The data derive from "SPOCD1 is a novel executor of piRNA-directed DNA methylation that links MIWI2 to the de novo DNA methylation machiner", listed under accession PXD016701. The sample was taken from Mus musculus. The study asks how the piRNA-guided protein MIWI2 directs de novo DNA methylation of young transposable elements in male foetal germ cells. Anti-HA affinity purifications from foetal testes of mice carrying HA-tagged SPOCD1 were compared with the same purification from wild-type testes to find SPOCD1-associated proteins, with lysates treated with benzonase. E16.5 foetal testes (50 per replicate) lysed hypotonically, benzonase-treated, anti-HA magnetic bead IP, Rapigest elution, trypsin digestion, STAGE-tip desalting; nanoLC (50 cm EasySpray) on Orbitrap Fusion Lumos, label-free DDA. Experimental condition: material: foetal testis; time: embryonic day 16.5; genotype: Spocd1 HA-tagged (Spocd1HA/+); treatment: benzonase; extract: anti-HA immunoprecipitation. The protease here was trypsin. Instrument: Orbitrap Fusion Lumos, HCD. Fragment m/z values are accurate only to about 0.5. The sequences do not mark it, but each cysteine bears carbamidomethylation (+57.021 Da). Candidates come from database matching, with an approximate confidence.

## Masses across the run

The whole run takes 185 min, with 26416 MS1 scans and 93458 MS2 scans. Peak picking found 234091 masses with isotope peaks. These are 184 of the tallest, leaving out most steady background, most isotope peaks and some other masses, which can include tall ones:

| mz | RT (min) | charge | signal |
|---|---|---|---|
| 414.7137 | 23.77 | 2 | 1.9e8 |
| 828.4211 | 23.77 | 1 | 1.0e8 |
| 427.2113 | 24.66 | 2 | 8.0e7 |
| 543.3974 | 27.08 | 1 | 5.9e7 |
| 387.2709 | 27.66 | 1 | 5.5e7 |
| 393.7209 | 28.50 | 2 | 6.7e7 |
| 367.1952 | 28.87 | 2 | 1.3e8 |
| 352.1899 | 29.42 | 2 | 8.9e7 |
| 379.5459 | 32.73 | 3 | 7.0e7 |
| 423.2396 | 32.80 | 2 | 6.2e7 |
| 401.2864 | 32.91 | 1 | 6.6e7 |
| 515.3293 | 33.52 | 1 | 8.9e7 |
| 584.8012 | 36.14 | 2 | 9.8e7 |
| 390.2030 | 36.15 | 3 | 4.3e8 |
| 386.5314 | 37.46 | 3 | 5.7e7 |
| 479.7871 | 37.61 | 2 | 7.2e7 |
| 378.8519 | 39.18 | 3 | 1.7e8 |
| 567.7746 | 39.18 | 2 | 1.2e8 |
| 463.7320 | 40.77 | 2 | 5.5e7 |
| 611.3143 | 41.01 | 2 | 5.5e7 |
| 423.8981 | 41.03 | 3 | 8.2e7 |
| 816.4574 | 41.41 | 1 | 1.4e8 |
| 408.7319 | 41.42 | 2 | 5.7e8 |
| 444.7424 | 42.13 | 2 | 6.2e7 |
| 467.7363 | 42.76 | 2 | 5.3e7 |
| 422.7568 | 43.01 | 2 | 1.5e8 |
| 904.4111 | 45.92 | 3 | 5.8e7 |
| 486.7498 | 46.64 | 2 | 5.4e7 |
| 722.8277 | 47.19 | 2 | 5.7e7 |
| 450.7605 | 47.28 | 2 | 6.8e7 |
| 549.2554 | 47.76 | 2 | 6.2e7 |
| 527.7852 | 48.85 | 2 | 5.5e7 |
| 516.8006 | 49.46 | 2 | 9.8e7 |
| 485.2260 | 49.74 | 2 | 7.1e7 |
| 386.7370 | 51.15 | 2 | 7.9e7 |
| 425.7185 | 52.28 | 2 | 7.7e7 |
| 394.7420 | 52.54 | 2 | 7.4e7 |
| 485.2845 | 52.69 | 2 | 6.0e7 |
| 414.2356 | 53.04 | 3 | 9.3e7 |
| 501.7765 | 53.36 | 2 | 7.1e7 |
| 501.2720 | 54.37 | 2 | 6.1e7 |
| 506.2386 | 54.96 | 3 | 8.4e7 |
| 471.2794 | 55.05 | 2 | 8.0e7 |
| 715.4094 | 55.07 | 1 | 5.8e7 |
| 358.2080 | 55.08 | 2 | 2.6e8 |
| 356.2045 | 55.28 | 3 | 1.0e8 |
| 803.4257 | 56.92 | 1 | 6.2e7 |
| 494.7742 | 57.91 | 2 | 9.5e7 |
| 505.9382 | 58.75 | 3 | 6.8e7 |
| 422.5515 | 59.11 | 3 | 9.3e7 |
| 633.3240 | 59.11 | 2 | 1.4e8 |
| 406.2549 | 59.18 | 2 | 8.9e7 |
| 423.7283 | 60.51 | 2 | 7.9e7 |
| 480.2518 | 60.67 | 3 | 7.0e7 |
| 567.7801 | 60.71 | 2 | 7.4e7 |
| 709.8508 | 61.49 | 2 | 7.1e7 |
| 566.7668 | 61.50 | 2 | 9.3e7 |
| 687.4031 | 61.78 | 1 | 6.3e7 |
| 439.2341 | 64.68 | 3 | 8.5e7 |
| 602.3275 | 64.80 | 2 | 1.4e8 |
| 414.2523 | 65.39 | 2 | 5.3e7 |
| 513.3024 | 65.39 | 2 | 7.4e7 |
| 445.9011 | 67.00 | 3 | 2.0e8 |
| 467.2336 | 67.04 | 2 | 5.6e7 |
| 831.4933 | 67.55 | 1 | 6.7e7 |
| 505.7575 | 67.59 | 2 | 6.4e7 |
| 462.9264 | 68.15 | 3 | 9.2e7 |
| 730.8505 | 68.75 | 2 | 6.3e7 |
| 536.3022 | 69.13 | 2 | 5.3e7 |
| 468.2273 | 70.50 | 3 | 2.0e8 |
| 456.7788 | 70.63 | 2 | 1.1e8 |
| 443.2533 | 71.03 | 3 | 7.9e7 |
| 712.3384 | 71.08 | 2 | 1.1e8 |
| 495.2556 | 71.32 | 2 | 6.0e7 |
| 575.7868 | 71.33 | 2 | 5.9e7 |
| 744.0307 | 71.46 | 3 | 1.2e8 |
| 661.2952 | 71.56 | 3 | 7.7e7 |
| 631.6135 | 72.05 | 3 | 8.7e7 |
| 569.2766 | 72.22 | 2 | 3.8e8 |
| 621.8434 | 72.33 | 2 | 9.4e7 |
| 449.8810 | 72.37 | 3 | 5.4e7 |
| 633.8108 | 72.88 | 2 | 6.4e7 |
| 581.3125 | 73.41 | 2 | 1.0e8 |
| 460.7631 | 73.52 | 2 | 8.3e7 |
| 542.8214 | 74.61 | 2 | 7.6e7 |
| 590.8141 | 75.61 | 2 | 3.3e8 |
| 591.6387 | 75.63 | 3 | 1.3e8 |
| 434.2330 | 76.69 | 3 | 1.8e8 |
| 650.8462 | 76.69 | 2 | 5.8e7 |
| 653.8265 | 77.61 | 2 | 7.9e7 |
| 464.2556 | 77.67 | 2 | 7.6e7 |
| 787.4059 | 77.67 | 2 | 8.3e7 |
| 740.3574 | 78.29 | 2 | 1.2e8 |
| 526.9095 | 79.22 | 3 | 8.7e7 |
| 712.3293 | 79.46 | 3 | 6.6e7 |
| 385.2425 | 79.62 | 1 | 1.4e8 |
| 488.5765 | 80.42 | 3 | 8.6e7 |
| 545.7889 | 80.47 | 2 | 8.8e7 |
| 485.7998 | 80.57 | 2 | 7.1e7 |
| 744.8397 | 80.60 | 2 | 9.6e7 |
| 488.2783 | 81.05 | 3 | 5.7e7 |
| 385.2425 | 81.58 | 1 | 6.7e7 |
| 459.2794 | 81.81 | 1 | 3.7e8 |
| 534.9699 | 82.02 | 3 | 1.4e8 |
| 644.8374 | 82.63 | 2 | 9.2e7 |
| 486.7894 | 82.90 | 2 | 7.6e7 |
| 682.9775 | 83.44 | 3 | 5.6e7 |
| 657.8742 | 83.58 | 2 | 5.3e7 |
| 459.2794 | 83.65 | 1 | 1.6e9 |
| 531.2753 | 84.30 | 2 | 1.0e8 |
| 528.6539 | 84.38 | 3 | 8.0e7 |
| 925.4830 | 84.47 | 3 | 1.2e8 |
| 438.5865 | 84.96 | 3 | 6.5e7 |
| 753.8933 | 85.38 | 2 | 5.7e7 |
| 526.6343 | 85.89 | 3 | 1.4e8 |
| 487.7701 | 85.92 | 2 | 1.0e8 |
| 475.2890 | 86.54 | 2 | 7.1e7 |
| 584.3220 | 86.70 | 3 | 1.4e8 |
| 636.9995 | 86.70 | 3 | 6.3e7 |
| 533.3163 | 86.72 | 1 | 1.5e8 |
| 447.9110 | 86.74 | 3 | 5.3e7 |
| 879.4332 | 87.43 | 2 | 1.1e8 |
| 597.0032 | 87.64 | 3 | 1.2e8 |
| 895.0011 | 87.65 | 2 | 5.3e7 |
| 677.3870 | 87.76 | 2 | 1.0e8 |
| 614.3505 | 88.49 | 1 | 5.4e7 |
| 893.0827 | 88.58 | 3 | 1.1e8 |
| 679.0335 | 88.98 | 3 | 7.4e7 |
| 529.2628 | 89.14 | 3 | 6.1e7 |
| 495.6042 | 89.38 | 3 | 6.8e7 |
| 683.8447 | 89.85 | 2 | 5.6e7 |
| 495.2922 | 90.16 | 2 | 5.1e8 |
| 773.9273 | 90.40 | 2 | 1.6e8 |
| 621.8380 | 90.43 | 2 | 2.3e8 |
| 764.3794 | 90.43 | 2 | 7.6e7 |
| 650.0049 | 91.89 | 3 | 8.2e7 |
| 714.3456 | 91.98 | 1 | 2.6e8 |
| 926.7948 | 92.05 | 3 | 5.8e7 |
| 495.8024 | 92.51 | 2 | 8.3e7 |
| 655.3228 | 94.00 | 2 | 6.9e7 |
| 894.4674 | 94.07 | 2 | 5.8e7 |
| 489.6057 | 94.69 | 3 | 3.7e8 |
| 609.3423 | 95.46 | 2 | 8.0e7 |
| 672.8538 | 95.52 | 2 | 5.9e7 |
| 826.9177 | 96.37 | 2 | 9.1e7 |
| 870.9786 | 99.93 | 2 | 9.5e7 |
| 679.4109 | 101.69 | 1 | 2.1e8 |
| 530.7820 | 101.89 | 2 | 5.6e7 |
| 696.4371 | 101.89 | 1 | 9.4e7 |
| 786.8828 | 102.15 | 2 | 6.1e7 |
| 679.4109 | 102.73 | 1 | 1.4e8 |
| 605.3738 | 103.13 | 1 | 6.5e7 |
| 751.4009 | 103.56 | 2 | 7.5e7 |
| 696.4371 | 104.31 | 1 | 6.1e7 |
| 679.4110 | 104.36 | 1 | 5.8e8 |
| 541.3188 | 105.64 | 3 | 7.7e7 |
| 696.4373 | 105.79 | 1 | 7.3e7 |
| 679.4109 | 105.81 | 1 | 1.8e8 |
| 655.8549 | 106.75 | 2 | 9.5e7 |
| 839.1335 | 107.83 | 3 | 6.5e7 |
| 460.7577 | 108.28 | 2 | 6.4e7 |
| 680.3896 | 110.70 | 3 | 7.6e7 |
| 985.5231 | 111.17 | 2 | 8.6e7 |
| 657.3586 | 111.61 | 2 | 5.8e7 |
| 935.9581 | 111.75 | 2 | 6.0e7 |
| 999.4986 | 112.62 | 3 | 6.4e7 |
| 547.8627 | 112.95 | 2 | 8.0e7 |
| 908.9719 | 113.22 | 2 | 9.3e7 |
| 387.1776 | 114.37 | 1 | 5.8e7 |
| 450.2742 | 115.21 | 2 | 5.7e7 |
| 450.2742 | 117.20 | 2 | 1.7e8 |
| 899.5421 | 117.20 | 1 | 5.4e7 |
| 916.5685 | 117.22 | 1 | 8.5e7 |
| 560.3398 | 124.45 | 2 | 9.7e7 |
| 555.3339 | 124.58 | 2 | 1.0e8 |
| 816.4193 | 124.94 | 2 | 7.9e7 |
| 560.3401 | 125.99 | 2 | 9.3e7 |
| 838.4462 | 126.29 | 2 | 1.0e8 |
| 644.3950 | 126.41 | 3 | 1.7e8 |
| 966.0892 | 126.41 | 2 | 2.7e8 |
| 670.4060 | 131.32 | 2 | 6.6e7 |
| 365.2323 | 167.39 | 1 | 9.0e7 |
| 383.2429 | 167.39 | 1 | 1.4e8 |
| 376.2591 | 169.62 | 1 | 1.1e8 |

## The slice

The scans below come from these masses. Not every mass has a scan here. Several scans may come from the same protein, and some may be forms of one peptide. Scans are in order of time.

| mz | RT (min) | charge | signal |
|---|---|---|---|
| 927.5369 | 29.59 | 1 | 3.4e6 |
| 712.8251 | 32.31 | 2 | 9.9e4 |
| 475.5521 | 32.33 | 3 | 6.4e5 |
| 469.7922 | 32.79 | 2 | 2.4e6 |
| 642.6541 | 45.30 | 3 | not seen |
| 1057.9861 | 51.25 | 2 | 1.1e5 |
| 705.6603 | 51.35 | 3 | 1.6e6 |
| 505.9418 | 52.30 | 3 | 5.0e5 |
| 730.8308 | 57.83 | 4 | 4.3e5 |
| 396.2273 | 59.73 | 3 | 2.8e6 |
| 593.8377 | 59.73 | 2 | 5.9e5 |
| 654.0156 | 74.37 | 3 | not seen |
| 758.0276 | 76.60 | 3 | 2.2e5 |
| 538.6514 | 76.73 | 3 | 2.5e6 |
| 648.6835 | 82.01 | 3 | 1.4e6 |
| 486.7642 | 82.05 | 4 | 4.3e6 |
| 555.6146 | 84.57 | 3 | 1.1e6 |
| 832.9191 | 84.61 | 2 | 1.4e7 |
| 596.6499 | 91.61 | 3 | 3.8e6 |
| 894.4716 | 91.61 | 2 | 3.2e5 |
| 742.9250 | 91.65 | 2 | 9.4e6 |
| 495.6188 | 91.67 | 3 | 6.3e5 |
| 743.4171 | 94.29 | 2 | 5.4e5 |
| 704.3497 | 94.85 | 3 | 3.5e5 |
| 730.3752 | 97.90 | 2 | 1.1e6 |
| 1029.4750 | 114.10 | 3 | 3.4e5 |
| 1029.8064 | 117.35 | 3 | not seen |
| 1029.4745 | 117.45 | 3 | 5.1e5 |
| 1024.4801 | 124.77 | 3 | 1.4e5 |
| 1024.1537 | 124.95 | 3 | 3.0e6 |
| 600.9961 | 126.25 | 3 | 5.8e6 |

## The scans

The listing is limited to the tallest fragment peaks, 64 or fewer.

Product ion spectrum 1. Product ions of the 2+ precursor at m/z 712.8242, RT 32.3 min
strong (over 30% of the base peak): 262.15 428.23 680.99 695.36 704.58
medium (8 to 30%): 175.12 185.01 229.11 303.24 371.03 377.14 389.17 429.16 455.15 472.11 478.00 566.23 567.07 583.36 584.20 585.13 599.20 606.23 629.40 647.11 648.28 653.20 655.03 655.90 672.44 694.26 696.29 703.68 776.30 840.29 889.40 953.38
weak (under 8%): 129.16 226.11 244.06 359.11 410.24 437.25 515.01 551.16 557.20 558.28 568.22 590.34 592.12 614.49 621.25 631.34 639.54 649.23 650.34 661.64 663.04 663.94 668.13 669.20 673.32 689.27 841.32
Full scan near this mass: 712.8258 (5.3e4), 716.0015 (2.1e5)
Matched peaks: 175.12 [y1 +R], 262.15 [y2 +S], 377.14 [y3 +D], 478.00 [y4 +T], 606.23 [y5 +K], 840.29 [y7 +SM[Oxidation]], 953.38 [y8 +L], 655.90 [y11^2+ +NNE], 229.11 [b2 +NN], 472.11 [b4 +NE], 244.06 [y2-18], 359.11 [y3-18], 455.15 [b4-17], 567.07 [b5-18], 557.20 [a5], 703.68 [precursor-18^2+], 704.58 [precursor-17^2+], 841.32 [y7 isotope]
Peptide call: NNNELSM[Oxidation]KTDSR
Estimated confidence: 0.99
Protein: Peroxidasin homolog (Pxdn, Q3UQ28)

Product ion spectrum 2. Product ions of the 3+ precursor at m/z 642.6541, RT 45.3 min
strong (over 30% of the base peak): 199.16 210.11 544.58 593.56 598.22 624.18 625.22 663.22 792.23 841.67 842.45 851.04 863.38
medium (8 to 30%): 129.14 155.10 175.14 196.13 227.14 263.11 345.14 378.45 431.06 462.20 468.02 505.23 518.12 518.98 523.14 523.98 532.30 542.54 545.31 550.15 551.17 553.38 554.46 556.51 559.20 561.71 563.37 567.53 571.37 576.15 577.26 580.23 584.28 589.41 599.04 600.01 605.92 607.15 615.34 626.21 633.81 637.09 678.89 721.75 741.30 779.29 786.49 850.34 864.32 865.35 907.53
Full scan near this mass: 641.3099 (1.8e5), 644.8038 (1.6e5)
Matched peaks: 175.14 [y1 +R], 505.23 [y4 +QAM], 576.15 [y5 +A], 663.22 [y6 +S], 792.23 [y7 +E], 863.38 [y8 +A], 468.02 [y9^2+ +A], 589.41 [y11^2+ +DQ], 721.75 [y13^2+ +KH], 786.49 [y14^2+ +E], 850.34 [y15^2+ +Q], 227.14 [b2 +LL], 199.16 [a2]
Peptide call: LLQEKHDQAAESAQAMR
Estimated confidence: 0.99
Protein: Golgb1 protein (Golgb1, B2RWW2)

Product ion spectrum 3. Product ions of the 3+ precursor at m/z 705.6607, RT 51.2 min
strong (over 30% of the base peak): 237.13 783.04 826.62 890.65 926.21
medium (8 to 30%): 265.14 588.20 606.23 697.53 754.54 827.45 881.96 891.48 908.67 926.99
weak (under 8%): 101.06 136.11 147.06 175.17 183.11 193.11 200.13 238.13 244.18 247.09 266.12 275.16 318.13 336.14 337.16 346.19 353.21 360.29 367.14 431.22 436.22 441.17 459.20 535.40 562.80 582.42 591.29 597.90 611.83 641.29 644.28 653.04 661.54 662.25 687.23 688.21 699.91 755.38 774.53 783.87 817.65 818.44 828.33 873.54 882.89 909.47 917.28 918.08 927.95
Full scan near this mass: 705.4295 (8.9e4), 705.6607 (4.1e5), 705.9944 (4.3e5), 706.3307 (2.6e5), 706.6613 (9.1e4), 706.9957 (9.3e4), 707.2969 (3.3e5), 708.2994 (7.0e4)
Matched peaks: 175.17 [y1 +R], 597.90 [y10^2+], 697.53 [y12^2+ +AQ], 754.54 [y13^2+ +N], 783.04 [y14^2+ +G], 826.62 [y15^2+ +S], 890.65 [y16^2+ +Q], 926.21 [y17^2+ +A], 265.14 [b2 +TY], 336.14 [b3 +A], 588.20 [y16-18^3+], 237.13 [a2], 136.11 [Y immonium]
Peptide call: TYAQSGNAQAAATCEYPRR
Estimated confidence: 0.99
Protein: Peroxidasin homolog (Pxdn, Q3UQ28)

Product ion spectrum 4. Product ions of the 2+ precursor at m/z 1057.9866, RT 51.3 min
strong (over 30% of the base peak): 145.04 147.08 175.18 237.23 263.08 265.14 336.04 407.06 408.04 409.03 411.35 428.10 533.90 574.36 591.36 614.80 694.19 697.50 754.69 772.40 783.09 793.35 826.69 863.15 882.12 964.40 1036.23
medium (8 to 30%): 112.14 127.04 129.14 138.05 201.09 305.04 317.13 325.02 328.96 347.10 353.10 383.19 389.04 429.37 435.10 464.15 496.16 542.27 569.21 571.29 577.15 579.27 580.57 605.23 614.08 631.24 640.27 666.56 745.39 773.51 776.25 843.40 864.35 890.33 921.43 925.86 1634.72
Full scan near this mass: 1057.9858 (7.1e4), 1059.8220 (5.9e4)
The same neutral mass as scan 3, at another charge and at about the same time. Shared peaks include that scan's b3, y1, y12^2+, y13^2+, y14^2+, y15^2+, y16^2+ and y17^2+.
Matched peaks: 175.18 [y1 +R], 428.10 [y3 +PR], 591.36 [y4 +Y], 697.50 [y12^2+], 754.69 [y13^2+ +N], 783.09 [y14^2+ +G], 826.69 [y15^2+ +S], 890.33 [y16^2+ +Q], 925.86 [y17^2+ +A], 265.14 [b2 +TY], 336.04 [b3 +A], 464.15 [b4 +Q], 793.35 [b8], 921.43 [b9 +Q], 574.36 [y4-17], 745.39 [y13-18^2+], 1634.72 [y15-17], 776.25 [b8-17], 237.23 [a2]
Peptide call: TYAQSGNAQAAATCEYPRR
Estimated confidence: 0.99
Protein: Peroxidasin homolog (Pxdn, Q3UQ28)

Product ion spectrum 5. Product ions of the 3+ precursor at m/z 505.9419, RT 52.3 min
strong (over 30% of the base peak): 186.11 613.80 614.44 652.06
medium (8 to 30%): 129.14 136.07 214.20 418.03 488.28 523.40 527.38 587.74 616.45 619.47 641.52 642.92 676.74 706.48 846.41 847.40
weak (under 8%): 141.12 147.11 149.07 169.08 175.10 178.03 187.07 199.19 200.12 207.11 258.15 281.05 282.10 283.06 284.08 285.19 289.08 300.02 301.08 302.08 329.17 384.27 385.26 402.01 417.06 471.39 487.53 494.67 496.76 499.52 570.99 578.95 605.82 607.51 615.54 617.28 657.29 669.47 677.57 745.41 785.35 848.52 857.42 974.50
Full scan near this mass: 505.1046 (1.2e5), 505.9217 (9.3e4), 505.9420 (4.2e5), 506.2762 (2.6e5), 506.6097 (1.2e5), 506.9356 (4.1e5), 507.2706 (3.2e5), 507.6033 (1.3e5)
Matched peaks: 175.10 [y1 +R], 488.28 [y4 +VTL], 745.41 [y6 +QE], 846.41 [y7 +T], 974.50 [y8 +K], 523.40 [y9^2+ +A], 587.74 [y10^2+ +E], 616.45 [y11^2+ +G], 652.06 [y12^2+ +A], 214.20 [b2 +NV], 614.44 [b12^2+], 642.92 [y12-18^2+], 186.11 [a2], 847.40 [y7 isotope]
Peptide call: NVAGEAKTQEVTLR
Estimated confidence: 0.99
Protein: Peroxidasin homolog (Pxdn, Q3UQ28)

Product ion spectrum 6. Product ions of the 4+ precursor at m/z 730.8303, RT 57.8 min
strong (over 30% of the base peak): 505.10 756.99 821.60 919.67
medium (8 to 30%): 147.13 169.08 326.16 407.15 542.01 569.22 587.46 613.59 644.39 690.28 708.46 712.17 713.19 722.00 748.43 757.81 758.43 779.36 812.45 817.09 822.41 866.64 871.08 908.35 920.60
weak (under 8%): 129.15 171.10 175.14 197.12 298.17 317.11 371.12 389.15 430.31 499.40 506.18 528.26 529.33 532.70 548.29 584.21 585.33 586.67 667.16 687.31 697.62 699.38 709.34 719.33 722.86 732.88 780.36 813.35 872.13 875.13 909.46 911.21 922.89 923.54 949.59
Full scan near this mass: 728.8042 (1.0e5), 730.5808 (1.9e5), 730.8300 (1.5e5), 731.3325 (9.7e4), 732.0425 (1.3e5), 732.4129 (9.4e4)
Matched peaks: 175.14 [y1 +R], 499.40 [y4 +RPA], 644.39 [y10^2+], 756.99 [y12^2+ +PQ], 821.60 [y13^2+ +E], 871.08 [y14^2+ +V], 919.67 [y15^2+ +P], 613.59 [y15^3+], 298.17 [b3 +TPV], 779.36 [b8], 908.35 [b9 +E], 817.09 [b16^2+], 812.45 [y13-18^2+], 171.10 [a2], 542.01 [b11^2+ or y13-18^3+], 708.46 [y11^2+ or y18-18^3+], 780.36 [b8 isotope], 909.46 [b9 isotope]
Peptide call: TPVPGPTEESSPVEPQDCESHCRPAR selected as M+1
Estimated confidence: 0.90
Protein: Netrin-3 (Ntn3, Q9R1A3)

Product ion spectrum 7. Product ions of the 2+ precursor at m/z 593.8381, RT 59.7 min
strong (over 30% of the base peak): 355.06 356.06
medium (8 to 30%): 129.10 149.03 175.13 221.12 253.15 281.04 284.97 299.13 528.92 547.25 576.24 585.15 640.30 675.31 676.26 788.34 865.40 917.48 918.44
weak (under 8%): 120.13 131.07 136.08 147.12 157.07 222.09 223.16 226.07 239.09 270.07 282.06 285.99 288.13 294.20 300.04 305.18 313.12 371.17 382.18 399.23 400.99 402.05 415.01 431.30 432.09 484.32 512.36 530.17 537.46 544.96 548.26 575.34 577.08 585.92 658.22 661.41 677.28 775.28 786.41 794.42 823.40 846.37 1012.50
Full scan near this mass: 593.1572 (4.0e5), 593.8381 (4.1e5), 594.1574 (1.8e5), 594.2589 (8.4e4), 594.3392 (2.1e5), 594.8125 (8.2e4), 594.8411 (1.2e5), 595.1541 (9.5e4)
Matched peaks: 175.13 [y1 +R], 547.25 [y5], 675.31 [y6 +Q], 788.34 [y7 +I], 917.48 [y8 +E], 270.07 [b2 +IR], 399.23 [b3 +E], 512.36 [b4 +I], 640.30 [b5 +Q], 794.42 [b7 +PG], 865.40 [b8 +A], 1012.50 [b9 +F], 157.07 [y1-18], 305.18 [y2-17], 432.09 [y4-18], 658.22 [y6-17], 253.15 [b2-17], 382.18 [b3-17], 371.17 [a3], 484.32 [a4], 120.13 [F immonium], 548.26 [y5 isotope], 918.44 [y8 isotope]
Peptide call: IREIQPGAFR
Estimated confidence: 0.99
Protein: Peroxidasin homolog (Pxdn, Q3UQ28)

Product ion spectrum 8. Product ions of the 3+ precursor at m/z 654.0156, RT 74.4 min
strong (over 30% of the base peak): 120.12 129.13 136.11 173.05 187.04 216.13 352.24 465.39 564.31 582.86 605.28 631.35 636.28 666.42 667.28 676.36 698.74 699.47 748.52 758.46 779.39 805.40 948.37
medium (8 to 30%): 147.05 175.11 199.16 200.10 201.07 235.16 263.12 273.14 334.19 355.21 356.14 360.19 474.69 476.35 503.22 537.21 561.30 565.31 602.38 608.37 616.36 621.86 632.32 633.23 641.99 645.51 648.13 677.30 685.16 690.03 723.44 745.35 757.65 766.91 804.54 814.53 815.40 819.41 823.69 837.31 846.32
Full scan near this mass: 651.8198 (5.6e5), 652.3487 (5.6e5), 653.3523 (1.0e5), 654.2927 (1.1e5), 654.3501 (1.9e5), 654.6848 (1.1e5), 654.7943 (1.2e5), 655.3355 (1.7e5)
Matched peaks: 175.11 [y1 +R], 666.42 [y5], 779.39 [y6 +L], 621.86 [y10^2+], 698.74 [y12^2+ +PG], 748.52 [y13^2+ +V], 805.40 [y14^2+ +L], 352.24 [b3 +ITH], 465.39 [b4 +L], 564.31 [b5 +V], 819.41 [b8 +PGT], 187.04 [a2], 537.21 [y4 or y14^3+], 120.12 [F immonium], 565.31 [b5 isotope]
Peptide call: ITHLVPGTFSQLESM[Oxidation]KR
Estimated confidence: 0.99
Protein: Peroxidasin homolog (Pxdn, Q3UQ28)

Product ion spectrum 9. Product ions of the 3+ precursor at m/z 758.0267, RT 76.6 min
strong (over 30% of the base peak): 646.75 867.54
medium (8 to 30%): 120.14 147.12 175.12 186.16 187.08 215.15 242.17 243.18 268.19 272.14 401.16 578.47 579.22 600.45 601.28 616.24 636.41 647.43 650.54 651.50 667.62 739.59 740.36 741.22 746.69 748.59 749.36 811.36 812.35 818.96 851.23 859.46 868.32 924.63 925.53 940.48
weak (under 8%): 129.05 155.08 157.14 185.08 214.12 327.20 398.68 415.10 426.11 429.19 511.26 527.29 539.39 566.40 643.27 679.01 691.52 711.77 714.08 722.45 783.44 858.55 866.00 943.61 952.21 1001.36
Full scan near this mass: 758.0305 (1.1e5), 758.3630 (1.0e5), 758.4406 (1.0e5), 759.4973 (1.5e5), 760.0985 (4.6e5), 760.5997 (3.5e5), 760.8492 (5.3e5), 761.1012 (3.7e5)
Matched peaks: 175.12 [y1 +R], 401.16 [y3 +EP], 646.75 [y10^2+], 783.44 [y13^2+ +SAD], 818.96 [y14^2+ +A], 867.54 [y15^2+ +P], 185.08 [b2 +AL], 636.41 [b7], 511.26 [a6], 272.14 [y2 or b3]
Peptide call: ALSPGLPASADPCYDEAREPR
Estimated confidence: 0.99
Protein: Netrin-3 (Ntn3, Q9R1A3)

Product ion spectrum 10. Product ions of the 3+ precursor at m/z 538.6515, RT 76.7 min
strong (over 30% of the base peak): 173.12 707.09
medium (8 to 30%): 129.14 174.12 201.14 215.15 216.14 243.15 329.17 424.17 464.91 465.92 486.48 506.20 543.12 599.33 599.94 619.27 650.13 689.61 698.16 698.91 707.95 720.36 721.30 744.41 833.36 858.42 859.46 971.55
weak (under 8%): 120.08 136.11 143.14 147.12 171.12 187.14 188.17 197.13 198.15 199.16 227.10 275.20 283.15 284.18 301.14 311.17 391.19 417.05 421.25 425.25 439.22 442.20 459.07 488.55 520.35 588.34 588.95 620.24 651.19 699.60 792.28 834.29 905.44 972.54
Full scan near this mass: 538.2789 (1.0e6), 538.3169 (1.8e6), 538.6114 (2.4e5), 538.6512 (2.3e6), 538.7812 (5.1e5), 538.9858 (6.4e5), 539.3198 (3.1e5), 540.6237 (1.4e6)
Matched peaks: 147.12 [y1 +K], 275.20 [y2 +K], 744.41 [y6], 858.42 [y7 +N], 971.55 [y8 +L], 486.48 [y8^2+], 543.12 [y9^2+ +L], 599.33 [y10^2+ +L], 650.13 [y11^2+ +T], 707.09 [y12^2+ +N], 201.14 [b2 +SL], 129.14 [y1-18], 173.12 [a2], 859.46 [y7 isotope], 972.54 [y8 isotope]
Peptide call: SLNTLLLNNNQIKK selected as M+1
Estimated confidence: 0.99
Protein: Peroxidasin homolog (Pxdn, Q3UQ28)

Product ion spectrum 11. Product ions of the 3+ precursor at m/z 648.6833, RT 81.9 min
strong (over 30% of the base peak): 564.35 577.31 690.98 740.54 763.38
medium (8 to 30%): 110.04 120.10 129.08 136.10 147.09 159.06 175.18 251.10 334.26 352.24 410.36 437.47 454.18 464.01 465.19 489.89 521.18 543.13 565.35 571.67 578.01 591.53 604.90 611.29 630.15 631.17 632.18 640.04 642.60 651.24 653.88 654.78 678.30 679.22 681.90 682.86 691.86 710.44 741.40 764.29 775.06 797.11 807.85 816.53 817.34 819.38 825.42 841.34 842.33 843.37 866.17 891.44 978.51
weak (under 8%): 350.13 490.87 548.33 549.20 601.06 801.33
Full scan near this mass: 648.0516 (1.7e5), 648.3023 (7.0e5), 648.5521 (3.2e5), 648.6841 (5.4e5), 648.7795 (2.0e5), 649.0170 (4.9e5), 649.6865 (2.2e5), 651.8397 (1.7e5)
Against scan 8, this peptide measures about 16.00 Da lighter. The peaks in common include scan 8's b3, b4, b5, b8 and y1. Moved by the same mass, divided by the ion's charge: that scan's y6 to 763.38, y12^2+ to 690.98, y13^2+ to 740.54, y14^2+ to 797.11.
Matched peaks: 175.18 [y1 +R], 521.18 [y4 +SMK], 763.38 [y6 +LE], 891.44 [y7 +Q], 978.51 [y8 +S], 489.89 [y8^2+], 642.60 [y11^2+ +GTF], 690.98 [y12^2+ +P], 740.54 [y13^2+ +V], 797.11 [y14^2+ +L], 577.31 [y15^3+ +H], 352.24 [b3 +ITH], 465.19 [b4 +L], 564.35 [b5 +V], 819.38 [b8 +PGT], 410.36 [b8^2+], 591.53 [b11^2+ +FSQ], 334.26 [b3-18], 801.33 [b8-18], 110.04 [H immonium], 120.10 [F immonium], 565.35 [b5 isotope], 764.29 [y6 isotope]
Peptide call: ITHLVPGTFSQLESMKR
Estimated confidence: 0.99
Protein: Peroxidasin homolog (Pxdn, Q3UQ28)

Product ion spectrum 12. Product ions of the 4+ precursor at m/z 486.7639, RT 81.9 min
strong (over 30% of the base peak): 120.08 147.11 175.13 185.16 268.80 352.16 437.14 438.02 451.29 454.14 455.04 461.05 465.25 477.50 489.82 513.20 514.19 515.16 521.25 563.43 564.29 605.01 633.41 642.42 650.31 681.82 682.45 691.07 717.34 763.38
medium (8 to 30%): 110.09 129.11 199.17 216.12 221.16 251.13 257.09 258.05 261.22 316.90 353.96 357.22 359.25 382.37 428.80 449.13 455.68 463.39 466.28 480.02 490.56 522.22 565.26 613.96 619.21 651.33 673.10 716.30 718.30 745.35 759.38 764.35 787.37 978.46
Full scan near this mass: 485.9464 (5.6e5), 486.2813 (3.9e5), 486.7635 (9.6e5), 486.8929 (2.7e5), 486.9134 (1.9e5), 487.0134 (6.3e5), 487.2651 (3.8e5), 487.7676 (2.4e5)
The same neutral mass as scan 11, in a different charge state and at about the same time. Recurring here: that scan's b5, y1, y4, y6, y8, y8^2+, y11^2+ and y12^2+.
Matched peaks: 175.13 [y1 +R], 521.25 [y4 +SMK], 261.22 [y4^2+], 650.31 [y5 +E], 763.38 [y6 +L], 382.37 [y6^2+], 978.46 [y8 +SQ], 489.82 [y8^2+], 563.43 [y9^2+ +F], 613.96 [y10^2+ +T], 642.42 [y11^2+ +G], 428.80 [y11^3+], 691.07 [y12^2+ +P], 461.05 [y12^3+], 352.16 [b3 +ITH], 465.25 [b4 +L], 564.29 [b5 +V], 745.35 [y6-18], 110.09 [H immonium], 120.08 [F immonium], 466.28 [b4 isotope], 522.22 [y4 isotope], 565.26 [b5 isotope], 651.33 [y5 isotope], 764.35 [y6 isotope]
Peptide call: ITHLVPGTFSQLESMKR
Estimated confidence: 0.99
Protein: Peroxidasin homolog (Pxdn, Q3UQ28)

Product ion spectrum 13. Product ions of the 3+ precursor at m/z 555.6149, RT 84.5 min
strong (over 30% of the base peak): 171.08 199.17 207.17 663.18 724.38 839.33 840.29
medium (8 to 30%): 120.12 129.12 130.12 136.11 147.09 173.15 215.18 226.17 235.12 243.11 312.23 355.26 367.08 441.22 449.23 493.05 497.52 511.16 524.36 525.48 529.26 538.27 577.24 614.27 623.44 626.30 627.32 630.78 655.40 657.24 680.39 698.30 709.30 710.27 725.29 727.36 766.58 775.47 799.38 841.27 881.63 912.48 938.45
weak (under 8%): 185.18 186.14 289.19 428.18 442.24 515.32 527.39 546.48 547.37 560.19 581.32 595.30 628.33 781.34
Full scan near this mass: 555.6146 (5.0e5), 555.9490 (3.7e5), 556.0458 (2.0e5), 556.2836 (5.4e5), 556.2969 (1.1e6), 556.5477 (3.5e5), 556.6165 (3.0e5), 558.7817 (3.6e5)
Matched peaks: 147.09 [y1 +K], 289.19 [y3 +AA], 449.23 [y4 +C], 577.24 [y5 +Q], 724.38 [y6 +F], 839.33 [y7 +D], 938.45 [y8 +V], 199.17 [b2 +VV], 312.23 [b3 +I], 441.22 [b4 +E], 626.30 [b6 +GQ], 727.36 [b7 +T], 129.12 [y1-18], 560.19 [y5-17], 355.26 [b7-18^2+], 171.08 [a2], 120.12 [F immonium], 725.29 [y6 isotope], 840.29 [y7 isotope]
Peptide call: VVIEGQTVDFQCAAK
Estimated confidence: 0.99
Protein: Peroxidasin homolog (Pxdn, Q3UQ28)

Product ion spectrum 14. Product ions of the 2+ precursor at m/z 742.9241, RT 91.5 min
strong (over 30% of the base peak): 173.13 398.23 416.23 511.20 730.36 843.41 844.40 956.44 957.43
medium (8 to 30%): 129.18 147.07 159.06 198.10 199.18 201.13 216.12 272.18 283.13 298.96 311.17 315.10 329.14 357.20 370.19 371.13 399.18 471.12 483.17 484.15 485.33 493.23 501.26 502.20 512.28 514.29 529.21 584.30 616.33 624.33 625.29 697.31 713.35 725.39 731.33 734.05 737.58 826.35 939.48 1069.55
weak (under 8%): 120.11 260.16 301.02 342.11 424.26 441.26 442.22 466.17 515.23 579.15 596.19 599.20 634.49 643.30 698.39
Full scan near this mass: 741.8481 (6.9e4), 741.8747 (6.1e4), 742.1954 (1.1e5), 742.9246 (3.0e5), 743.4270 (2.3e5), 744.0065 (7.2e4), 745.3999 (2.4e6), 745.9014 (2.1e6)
Matched peaks: 147.07 [y1 +K], 260.16 [y2 +I], 616.33 [y5 +NNQ], 730.36 [y6 +N], 843.41 [y7 +L], 956.44 [y8 +L], 1069.55 [y9 +L], 643.30 [y11^2+ +NT], 201.13 [b2 +SL], 315.10 [b3 +N], 416.23 [b4 +T], 529.21 [b5 +L], 370.19 [y3-18], 599.20 [y5-17], 713.35 [y6-17], 939.48 [y8-17], 398.23 [b4-18], 511.20 [b5-18], 624.33 [b6-18], 173.13 [a2], 501.26 [a5], 734.05 [precursor-18^2+], 731.33 [y6 isotope], 844.40 [y7 isotope], 957.43 [y8 isotope]
Peptide call: SLNTLLLNNNQIK
Estimated confidence: 0.99
Protein: Peroxidasin homolog (Pxdn, Q3UQ28)

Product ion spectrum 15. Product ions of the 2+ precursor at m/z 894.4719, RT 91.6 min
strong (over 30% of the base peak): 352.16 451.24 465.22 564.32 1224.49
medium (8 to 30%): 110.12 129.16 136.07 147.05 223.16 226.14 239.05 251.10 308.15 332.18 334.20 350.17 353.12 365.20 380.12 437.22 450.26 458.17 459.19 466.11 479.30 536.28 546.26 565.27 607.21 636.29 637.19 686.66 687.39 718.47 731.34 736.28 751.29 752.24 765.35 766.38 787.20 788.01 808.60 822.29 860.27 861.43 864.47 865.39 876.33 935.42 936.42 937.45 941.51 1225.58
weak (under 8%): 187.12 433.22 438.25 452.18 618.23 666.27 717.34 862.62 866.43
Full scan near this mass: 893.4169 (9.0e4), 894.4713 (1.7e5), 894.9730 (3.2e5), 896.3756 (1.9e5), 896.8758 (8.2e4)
Against scan 12, the neutral mass is about 156.10 Da lighter. The peaks in common include scan 12's b3, b4 and b5. Moved by the same mass: that scan's y4 to 365.20 (y3 here), y6 to 607.21 (y5 here), y8 to 822.29 (y7 here).
Matched peaks: 147.05 [y1 +K], 365.20 [y3 +SM], 607.21 [y5 +LE], 822.29 [y7 +SQ], 1224.49 [y11], 352.16 [b3 +ITH], 465.22 [b4 +L], 564.32 [b5 +V], 718.47 [b7 +PG], 129.16 [y1-18], 717.34 [y6-18], 334.20 [b3-18], 546.26 [b5-18], 187.12 [a2], 437.22 [a4], 536.28 [a5], 110.12 [H immonium], 353.12 [b3 isotope], 466.11 [b4 isotope], 565.27 [b5 isotope], 1225.58 [y11 isotope]
Peptide call: ITHLVPGTFSQLESMK
Estimated confidence: 0.98
Protein: Peroxidasin homolog (Pxdn, Q3UQ28)

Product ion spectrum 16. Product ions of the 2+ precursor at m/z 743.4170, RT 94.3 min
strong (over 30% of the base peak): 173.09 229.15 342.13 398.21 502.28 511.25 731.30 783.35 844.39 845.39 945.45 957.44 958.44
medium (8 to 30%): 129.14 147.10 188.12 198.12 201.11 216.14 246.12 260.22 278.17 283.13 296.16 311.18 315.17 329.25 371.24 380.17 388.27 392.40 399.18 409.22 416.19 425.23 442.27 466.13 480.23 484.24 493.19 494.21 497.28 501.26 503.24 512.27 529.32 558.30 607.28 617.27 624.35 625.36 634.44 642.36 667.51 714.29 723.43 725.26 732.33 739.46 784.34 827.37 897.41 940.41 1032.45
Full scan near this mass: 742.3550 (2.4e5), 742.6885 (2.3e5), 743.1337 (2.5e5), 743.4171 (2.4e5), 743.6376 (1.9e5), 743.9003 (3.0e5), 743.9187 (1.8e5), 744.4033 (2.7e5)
Relative to scan 14, the neutral mass is about 0.99 Da heavier. Shared peaks include that scan's b2, b3, b4, b5, y1 and y2.
Matched peaks: 147.10 [y1 +K], 260.22 [y2 +I], 388.27 [y3 +Q], 502.28 [y4 +N], 617.27 [y5 +N[Deamidated]], 731.30 [y6 +N], 844.39 [y7 +L], 957.44 [y8 +L], 201.11 [b2 +SL], 315.17 [b3 +N], 416.19 [b4 +T], 529.32 [b5 +L], 642.36 [b6 +L], 129.14 [y1-18], 371.24 [y3-17], 484.24 [y4-18], 714.29 [y6-17], 827.37 [y7-17], 398.21 [b4-18], 511.25 [b5-18], 624.35 [b6-18], 173.09 [a2], 501.26 [a5], 503.24 [y4 isotope], 732.33 [y6 isotope], 845.39 [y7 isotope], 958.44 [y8 isotope]
Peptide call: SLNTLLLNN[Deamidated]NQIK
Estimated confidence: 0.85
Also possible: SLNTLLLNNN[Deamidated]QIK (0.15)
The doubt is over which residue is modified.
Protein: Peroxidasin homolog (Pxdn, Q3UQ28)

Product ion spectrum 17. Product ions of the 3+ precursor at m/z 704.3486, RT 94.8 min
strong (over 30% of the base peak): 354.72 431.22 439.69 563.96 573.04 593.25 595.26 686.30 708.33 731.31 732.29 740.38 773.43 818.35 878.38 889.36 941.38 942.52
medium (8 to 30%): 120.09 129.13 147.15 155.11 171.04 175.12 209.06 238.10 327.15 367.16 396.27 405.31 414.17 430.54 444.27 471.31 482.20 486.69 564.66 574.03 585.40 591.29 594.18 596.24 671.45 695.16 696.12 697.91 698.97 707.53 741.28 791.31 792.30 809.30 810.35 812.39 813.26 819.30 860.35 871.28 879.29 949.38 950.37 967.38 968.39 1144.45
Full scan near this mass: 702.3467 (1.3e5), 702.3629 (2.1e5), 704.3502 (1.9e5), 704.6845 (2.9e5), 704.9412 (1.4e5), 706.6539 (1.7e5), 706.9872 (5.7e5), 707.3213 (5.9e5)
Matched peaks: 175.12 [y1 +R], 731.31 [y5], 818.35 [y6 +S], 889.36 [y7 +A], 1144.45 [y10 +PGT], 573.04 [y10^2+], 209.06 [b2 +AH], 367.16 [b4 +SA], 482.20 [b5 +D], 595.26 [b6 +L], 708.33 [b7 +L], 354.72 [b7^2+], 809.30 [b8 +T], 405.31 [b8^2+], 967.38 [b10 +SA], 791.31 [b8-18], 878.38 [b9-18], 596.24 [b6 isotope], 732.29 [y5 isotope], 792.30 [b8-18 isotope], 810.35 [b8 isotope], 819.30 [y6 isotope], 879.29 [b9-18 isotope], 968.39 [b10 isotope]
Peptide call: AHSADLLTSAPGTASPLCWR
Estimated confidence: 0.99
Protein: Netrin-3 (Ntn3, Q9R1A3)

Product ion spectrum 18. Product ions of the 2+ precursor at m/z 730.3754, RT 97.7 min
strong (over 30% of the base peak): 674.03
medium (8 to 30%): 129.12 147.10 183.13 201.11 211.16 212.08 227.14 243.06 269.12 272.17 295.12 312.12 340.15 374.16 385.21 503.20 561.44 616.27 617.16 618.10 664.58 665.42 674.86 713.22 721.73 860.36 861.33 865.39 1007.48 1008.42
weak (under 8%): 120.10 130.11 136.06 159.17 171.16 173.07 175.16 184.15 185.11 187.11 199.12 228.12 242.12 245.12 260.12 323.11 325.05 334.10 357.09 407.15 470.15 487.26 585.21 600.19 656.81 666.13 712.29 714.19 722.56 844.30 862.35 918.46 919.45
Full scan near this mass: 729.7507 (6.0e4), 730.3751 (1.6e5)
Matched peaks: 147.10 [y1 +K], 260.12 [y2 +L], 374.16 [y3 +N], 503.20 [y4 +E], 616.27 [y5 +L], 860.36 [y7 +ED], 1007.48 [y8 +F], 674.03 [y12^2+], 211.16 [b2 +IP], 325.05 [b3 +N], 600.19 [b6 +GAF], 844.30 [b8 +ED], 129.12 [y1-18], 242.12 [y2-18], 243.06 [y2-17], 712.29 [b7-17], 183.13 [a2], 120.10 [F immonium], 617.16 [y5 isotope], 861.33 [y7 isotope], 1008.42 [y8 isotope]
Peptide call: IPNGAFEDLENLK
Estimated confidence: 0.99
Protein: Peroxidasin homolog (Pxdn, Q3UQ28)

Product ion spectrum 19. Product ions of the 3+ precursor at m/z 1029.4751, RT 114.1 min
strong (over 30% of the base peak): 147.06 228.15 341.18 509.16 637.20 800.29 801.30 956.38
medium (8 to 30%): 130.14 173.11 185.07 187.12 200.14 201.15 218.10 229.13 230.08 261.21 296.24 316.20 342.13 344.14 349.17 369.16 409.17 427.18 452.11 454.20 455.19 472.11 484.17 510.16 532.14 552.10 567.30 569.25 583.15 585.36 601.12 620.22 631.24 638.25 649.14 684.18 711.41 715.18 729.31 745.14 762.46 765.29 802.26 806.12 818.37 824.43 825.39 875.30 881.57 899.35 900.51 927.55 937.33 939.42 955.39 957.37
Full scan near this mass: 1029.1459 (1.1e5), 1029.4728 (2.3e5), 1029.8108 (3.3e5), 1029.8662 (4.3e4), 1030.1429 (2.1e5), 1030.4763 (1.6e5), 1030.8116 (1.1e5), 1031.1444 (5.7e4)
Matched peaks: 147.06 [y1 +K], 218.10 [y2 +A], 349.17 [y3 +M], 509.16 [y4 +C], 637.20 [y5 +Q], 800.29 [y6 +Y], 899.35 [y7 +V], 956.38 [y8 +G], 765.29 [y13^2+], 228.15 [b2 +LN], 341.18 [b3 +L], 454.20 [b4 +L], 569.25 [b5 +D], 955.39 [b9], 729.31 [b13^2+], 620.22 [y5-17], 200.14 [a2 or y2-18], 510.16 [y4 isotope], 638.25 [y5 isotope], 801.30 [y6 isotope], 900.51 [y7 isotope], 957.37 [y8 isotope]
Peptide call: LNLLDDGTLM[Oxidation]IQNTQEADEGVYQCMAK
Estimated confidence: 0.99
Protein: Peroxidasin homolog (Pxdn, Q3UQ28)

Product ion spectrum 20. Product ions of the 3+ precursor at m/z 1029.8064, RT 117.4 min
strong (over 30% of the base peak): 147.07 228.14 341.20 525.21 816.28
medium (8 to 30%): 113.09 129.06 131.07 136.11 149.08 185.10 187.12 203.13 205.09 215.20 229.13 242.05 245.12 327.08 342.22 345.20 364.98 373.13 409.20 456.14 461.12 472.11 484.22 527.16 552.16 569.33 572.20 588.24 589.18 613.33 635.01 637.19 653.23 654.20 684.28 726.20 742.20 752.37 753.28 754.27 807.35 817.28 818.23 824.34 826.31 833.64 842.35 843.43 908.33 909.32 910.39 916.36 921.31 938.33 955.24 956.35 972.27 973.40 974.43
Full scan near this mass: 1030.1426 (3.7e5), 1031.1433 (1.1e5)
Matched peaks: 147.07 [y1 +K], 525.21 [y4 +CM[Oxidation]A], 653.23 [y5 +Q], 327.08 [y5^2+], 816.28 [y6 +Y], 972.27 [y8 +GV], 228.14 [b2 +LN], 341.20 [b3 +L], 569.33 [b5 +LD], 684.28 [b6 +D], 842.35 [b8 +GT], 129.06 [y1-18], 136.11 [Y immonium], 817.28 [y6 isotope]
Peptide call: LNLLDDGTLMIQNTQEADEGVYQCM[Oxidation]AK selected as M+1
Estimated confidence: 0.60
Also possible: LNLLDDGTLMIQN[Deamidated]TQEADEGVYQCM[Oxidation]AK (0.15)
Protein: Peroxidasin homolog (Pxdn, Q3UQ28), if the peptide is right

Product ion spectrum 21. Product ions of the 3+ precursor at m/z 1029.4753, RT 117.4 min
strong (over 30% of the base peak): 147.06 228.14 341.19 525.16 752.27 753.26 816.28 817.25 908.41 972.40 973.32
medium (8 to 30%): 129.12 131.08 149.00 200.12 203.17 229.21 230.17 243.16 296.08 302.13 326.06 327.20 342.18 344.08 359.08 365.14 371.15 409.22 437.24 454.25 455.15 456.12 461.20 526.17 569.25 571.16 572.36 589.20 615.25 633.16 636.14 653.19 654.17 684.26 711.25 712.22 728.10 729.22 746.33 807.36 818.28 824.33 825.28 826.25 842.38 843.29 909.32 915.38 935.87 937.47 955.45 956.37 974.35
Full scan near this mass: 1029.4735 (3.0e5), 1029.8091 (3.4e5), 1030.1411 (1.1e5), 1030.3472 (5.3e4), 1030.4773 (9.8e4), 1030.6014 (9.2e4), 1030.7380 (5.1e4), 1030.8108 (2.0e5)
The same precursor as scan 19, but 3 min later. A modification may sit on another residue here, which would move the fragments between the two sites. Recurring here: scan 19's b2, b3, b4, b5, b9 and y1.
Matched peaks: 147.06 [y1 +K], 365.14 [y3 +M[Oxidation]A], 525.16 [y4 +C], 653.19 [y5 +Q], 816.28 [y6 +Y], 915.38 [y7 +V], 972.40 [y8 +G], 228.14 [b2 +LN], 341.19 [b3 +L], 454.25 [b4 +L], 569.25 [b5 +D], 684.26 [b6 +D], 842.38 [b8 +GT], 955.45 [b9 +L], 437.24 [b4-17], 824.33 [b8-18], 937.47 [b9-18], 200.12 [a2 or y2-18], 526.17 [y4 isotope], 817.25 [y6 isotope], 825.28 [b8-18 isotope]
Peptide call: LNLLDDGTLMIQNTQEADEGVYQCM[Oxidation]AK
Estimated confidence: 0.99
Protein: Peroxidasin homolog (Pxdn, Q3UQ28)

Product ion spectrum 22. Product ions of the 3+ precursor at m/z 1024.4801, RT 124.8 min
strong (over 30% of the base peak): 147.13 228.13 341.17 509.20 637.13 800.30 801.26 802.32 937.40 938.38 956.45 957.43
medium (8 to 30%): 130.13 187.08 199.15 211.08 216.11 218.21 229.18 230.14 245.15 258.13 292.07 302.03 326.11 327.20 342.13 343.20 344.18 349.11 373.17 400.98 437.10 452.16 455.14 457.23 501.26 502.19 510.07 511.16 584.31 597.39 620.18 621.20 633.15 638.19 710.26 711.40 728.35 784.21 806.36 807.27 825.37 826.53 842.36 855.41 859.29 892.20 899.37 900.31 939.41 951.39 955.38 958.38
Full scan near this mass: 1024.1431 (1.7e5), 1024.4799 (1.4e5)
Matched peaks: 147.13 [y1 +K], 218.21 [y2 +A], 349.11 [y3 +M], 509.20 [y4 +C], 637.13 [y5 +Q], 800.30 [y6 +Y], 899.37 [y7 +V], 956.45 [y8 +G], 228.13 [b2 +LN], 341.17 [b3 +L], 842.36 [b8], 955.38 [b9 +L], 620.18 [y5-17], 938.38 [y8-18], 211.08 [b2-17], 825.37 [b8-17], 937.40 [b9-18], 510.07 [y4 isotope], 638.19 [y5 isotope], 826.53 [b8-17 isotope], 900.31 [y7 isotope], 957.43 [y8 isotope]
Peptide call: LNLLDDGTLMIQNTQEADEGVYQCMAK selected as M+1
Estimated confidence: 0.90
Protein: Peroxidasin homolog (Pxdn, Q3UQ28)

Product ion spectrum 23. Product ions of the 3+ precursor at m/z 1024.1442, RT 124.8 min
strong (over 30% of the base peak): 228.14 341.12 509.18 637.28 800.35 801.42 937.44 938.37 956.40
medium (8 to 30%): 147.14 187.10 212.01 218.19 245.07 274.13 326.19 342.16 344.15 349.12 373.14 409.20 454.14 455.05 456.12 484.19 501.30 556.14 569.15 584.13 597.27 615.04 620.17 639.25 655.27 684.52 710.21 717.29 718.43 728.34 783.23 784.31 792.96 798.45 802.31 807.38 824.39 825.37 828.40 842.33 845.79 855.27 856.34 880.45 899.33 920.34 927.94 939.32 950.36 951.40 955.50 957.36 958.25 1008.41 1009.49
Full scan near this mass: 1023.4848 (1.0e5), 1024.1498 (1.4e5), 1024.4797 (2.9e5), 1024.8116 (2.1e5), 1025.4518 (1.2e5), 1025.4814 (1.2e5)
Relative to scan 19, the neutral mass is about 15.99 Da lighter. Recurring here: that scan's y1, y2, y3, y4, y5, y6, y7 and y8.
Matched peaks: 147.14 [y1 +K], 218.19 [y2 +A], 349.12 [y3 +M], 509.18 [y4 +C], 637.28 [y5 +Q], 800.35 [y6 +Y], 899.33 [y7 +V], 956.40 [y8 +G], 228.14 [b2 +LN], 341.12 [b3 +L], 842.33 [b8], 955.50 [b9 +L], 824.39 [b8-18], 825.37 [b8-17], 937.44 [b9-18], 801.42 [y6 isotope], 957.36 [y8 isotope]
Peptide call: LNLLDDGTLMIQNTQEADEGVYQCMAK
Estimated confidence: 0.99
Protein: Peroxidasin homolog (Pxdn, Q3UQ28)

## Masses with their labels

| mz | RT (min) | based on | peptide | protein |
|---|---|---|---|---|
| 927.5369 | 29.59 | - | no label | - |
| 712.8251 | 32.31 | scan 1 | NNNELSM[Oxidation]KTDSR | Pxdn |
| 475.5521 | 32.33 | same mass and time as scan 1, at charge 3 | NNNELSM[Oxidation]KTDSR | Pxdn |
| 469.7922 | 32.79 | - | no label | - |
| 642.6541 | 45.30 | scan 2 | LLQEKHDQAAESAQAMR | Golgb1 |
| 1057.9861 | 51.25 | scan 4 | TYAQSGNAQAAATCEYPRR | Pxdn |
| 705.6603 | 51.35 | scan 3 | TYAQSGNAQAAATCEYPRR | Pxdn |
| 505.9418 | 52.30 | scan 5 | NVAGEAKTQEVTLR | Pxdn |
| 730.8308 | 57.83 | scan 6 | TPVPGPTEESSPVEPQDCESHCRPAR selected as M+1 | Ntn3 |
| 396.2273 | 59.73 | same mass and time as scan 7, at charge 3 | IREIQPGAFR | Pxdn |
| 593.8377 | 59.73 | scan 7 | IREIQPGAFR | Pxdn |
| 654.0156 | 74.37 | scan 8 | ITHLVPGTFSQLESM[Oxidation]KR | Pxdn |
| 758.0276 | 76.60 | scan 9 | ALSPGLPASADPCYDEAREPR | Ntn3 |
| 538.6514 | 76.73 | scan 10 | SLNTLLLNNNQIKK selected as M+1 | Pxdn |
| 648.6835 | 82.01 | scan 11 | ITHLVPGTFSQLESMKR | Pxdn |
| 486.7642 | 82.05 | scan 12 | ITHLVPGTFSQLESMKR | Pxdn |
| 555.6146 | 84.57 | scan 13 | VVIEGQTVDFQCAAK | Pxdn |
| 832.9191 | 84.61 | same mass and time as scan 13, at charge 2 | VVIEGQTVDFQCAAK | Pxdn |
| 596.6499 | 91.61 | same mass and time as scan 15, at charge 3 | ITHLVPGTFSQLESMK | Pxdn |
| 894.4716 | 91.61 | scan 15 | ITHLVPGTFSQLESMK | Pxdn |
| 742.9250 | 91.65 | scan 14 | SLNTLLLNNNQIK | Pxdn |
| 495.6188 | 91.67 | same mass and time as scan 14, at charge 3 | SLNTLLLNNNQIK | Pxdn |
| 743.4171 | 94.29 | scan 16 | SLNTLLLNN[Deamidated]NQIK (site uncertain) | Pxdn |
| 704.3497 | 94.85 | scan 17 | AHSADLLTSAPGTASPLCWR | Ntn3 |
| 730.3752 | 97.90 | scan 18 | IPNGAFEDLENLK | Pxdn |
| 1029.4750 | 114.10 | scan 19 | LNLLDDGTLM[Oxidation]IQNTQEADEGVYQCMAK | Pxdn |
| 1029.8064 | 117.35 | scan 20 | LNLLDDGTLMIQNTQEADEGVYQCM[Oxidation]AK selected as M+1 (uncertain) | Pxdn, if the peptide is right |
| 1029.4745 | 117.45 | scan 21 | LNLLDDGTLMIQNTQEADEGVYQCM[Oxidation]AK | Pxdn |
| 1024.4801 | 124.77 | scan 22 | LNLLDDGTLMIQNTQEADEGVYQCMAK selected as M+1 | Pxdn |
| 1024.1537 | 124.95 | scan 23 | LNLLDDGTLMIQNTQEADEGVYQCMAK | Pxdn |
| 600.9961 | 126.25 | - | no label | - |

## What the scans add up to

- Scans 1, 3, 4, 5, 7, 8, 10, 11, 12, 13, 14, 15, 16, 18, 19, 21, 22 and 23: 11 peptides of Peroxidasin homolog (Pxdn, Q3UQ28). These scans cover residues 71-80, 84-110, 167-183, 206-224, 279-331 and 440-454 of its 1475 residues. Scan 20 may belong here too.
- Scans 6, 9 and 17: 3 peptides of Netrin-3 (Ntn3, Q9R1A3). These scans cover residues 18-38, 75-94 and 424-449 of its 580 residues.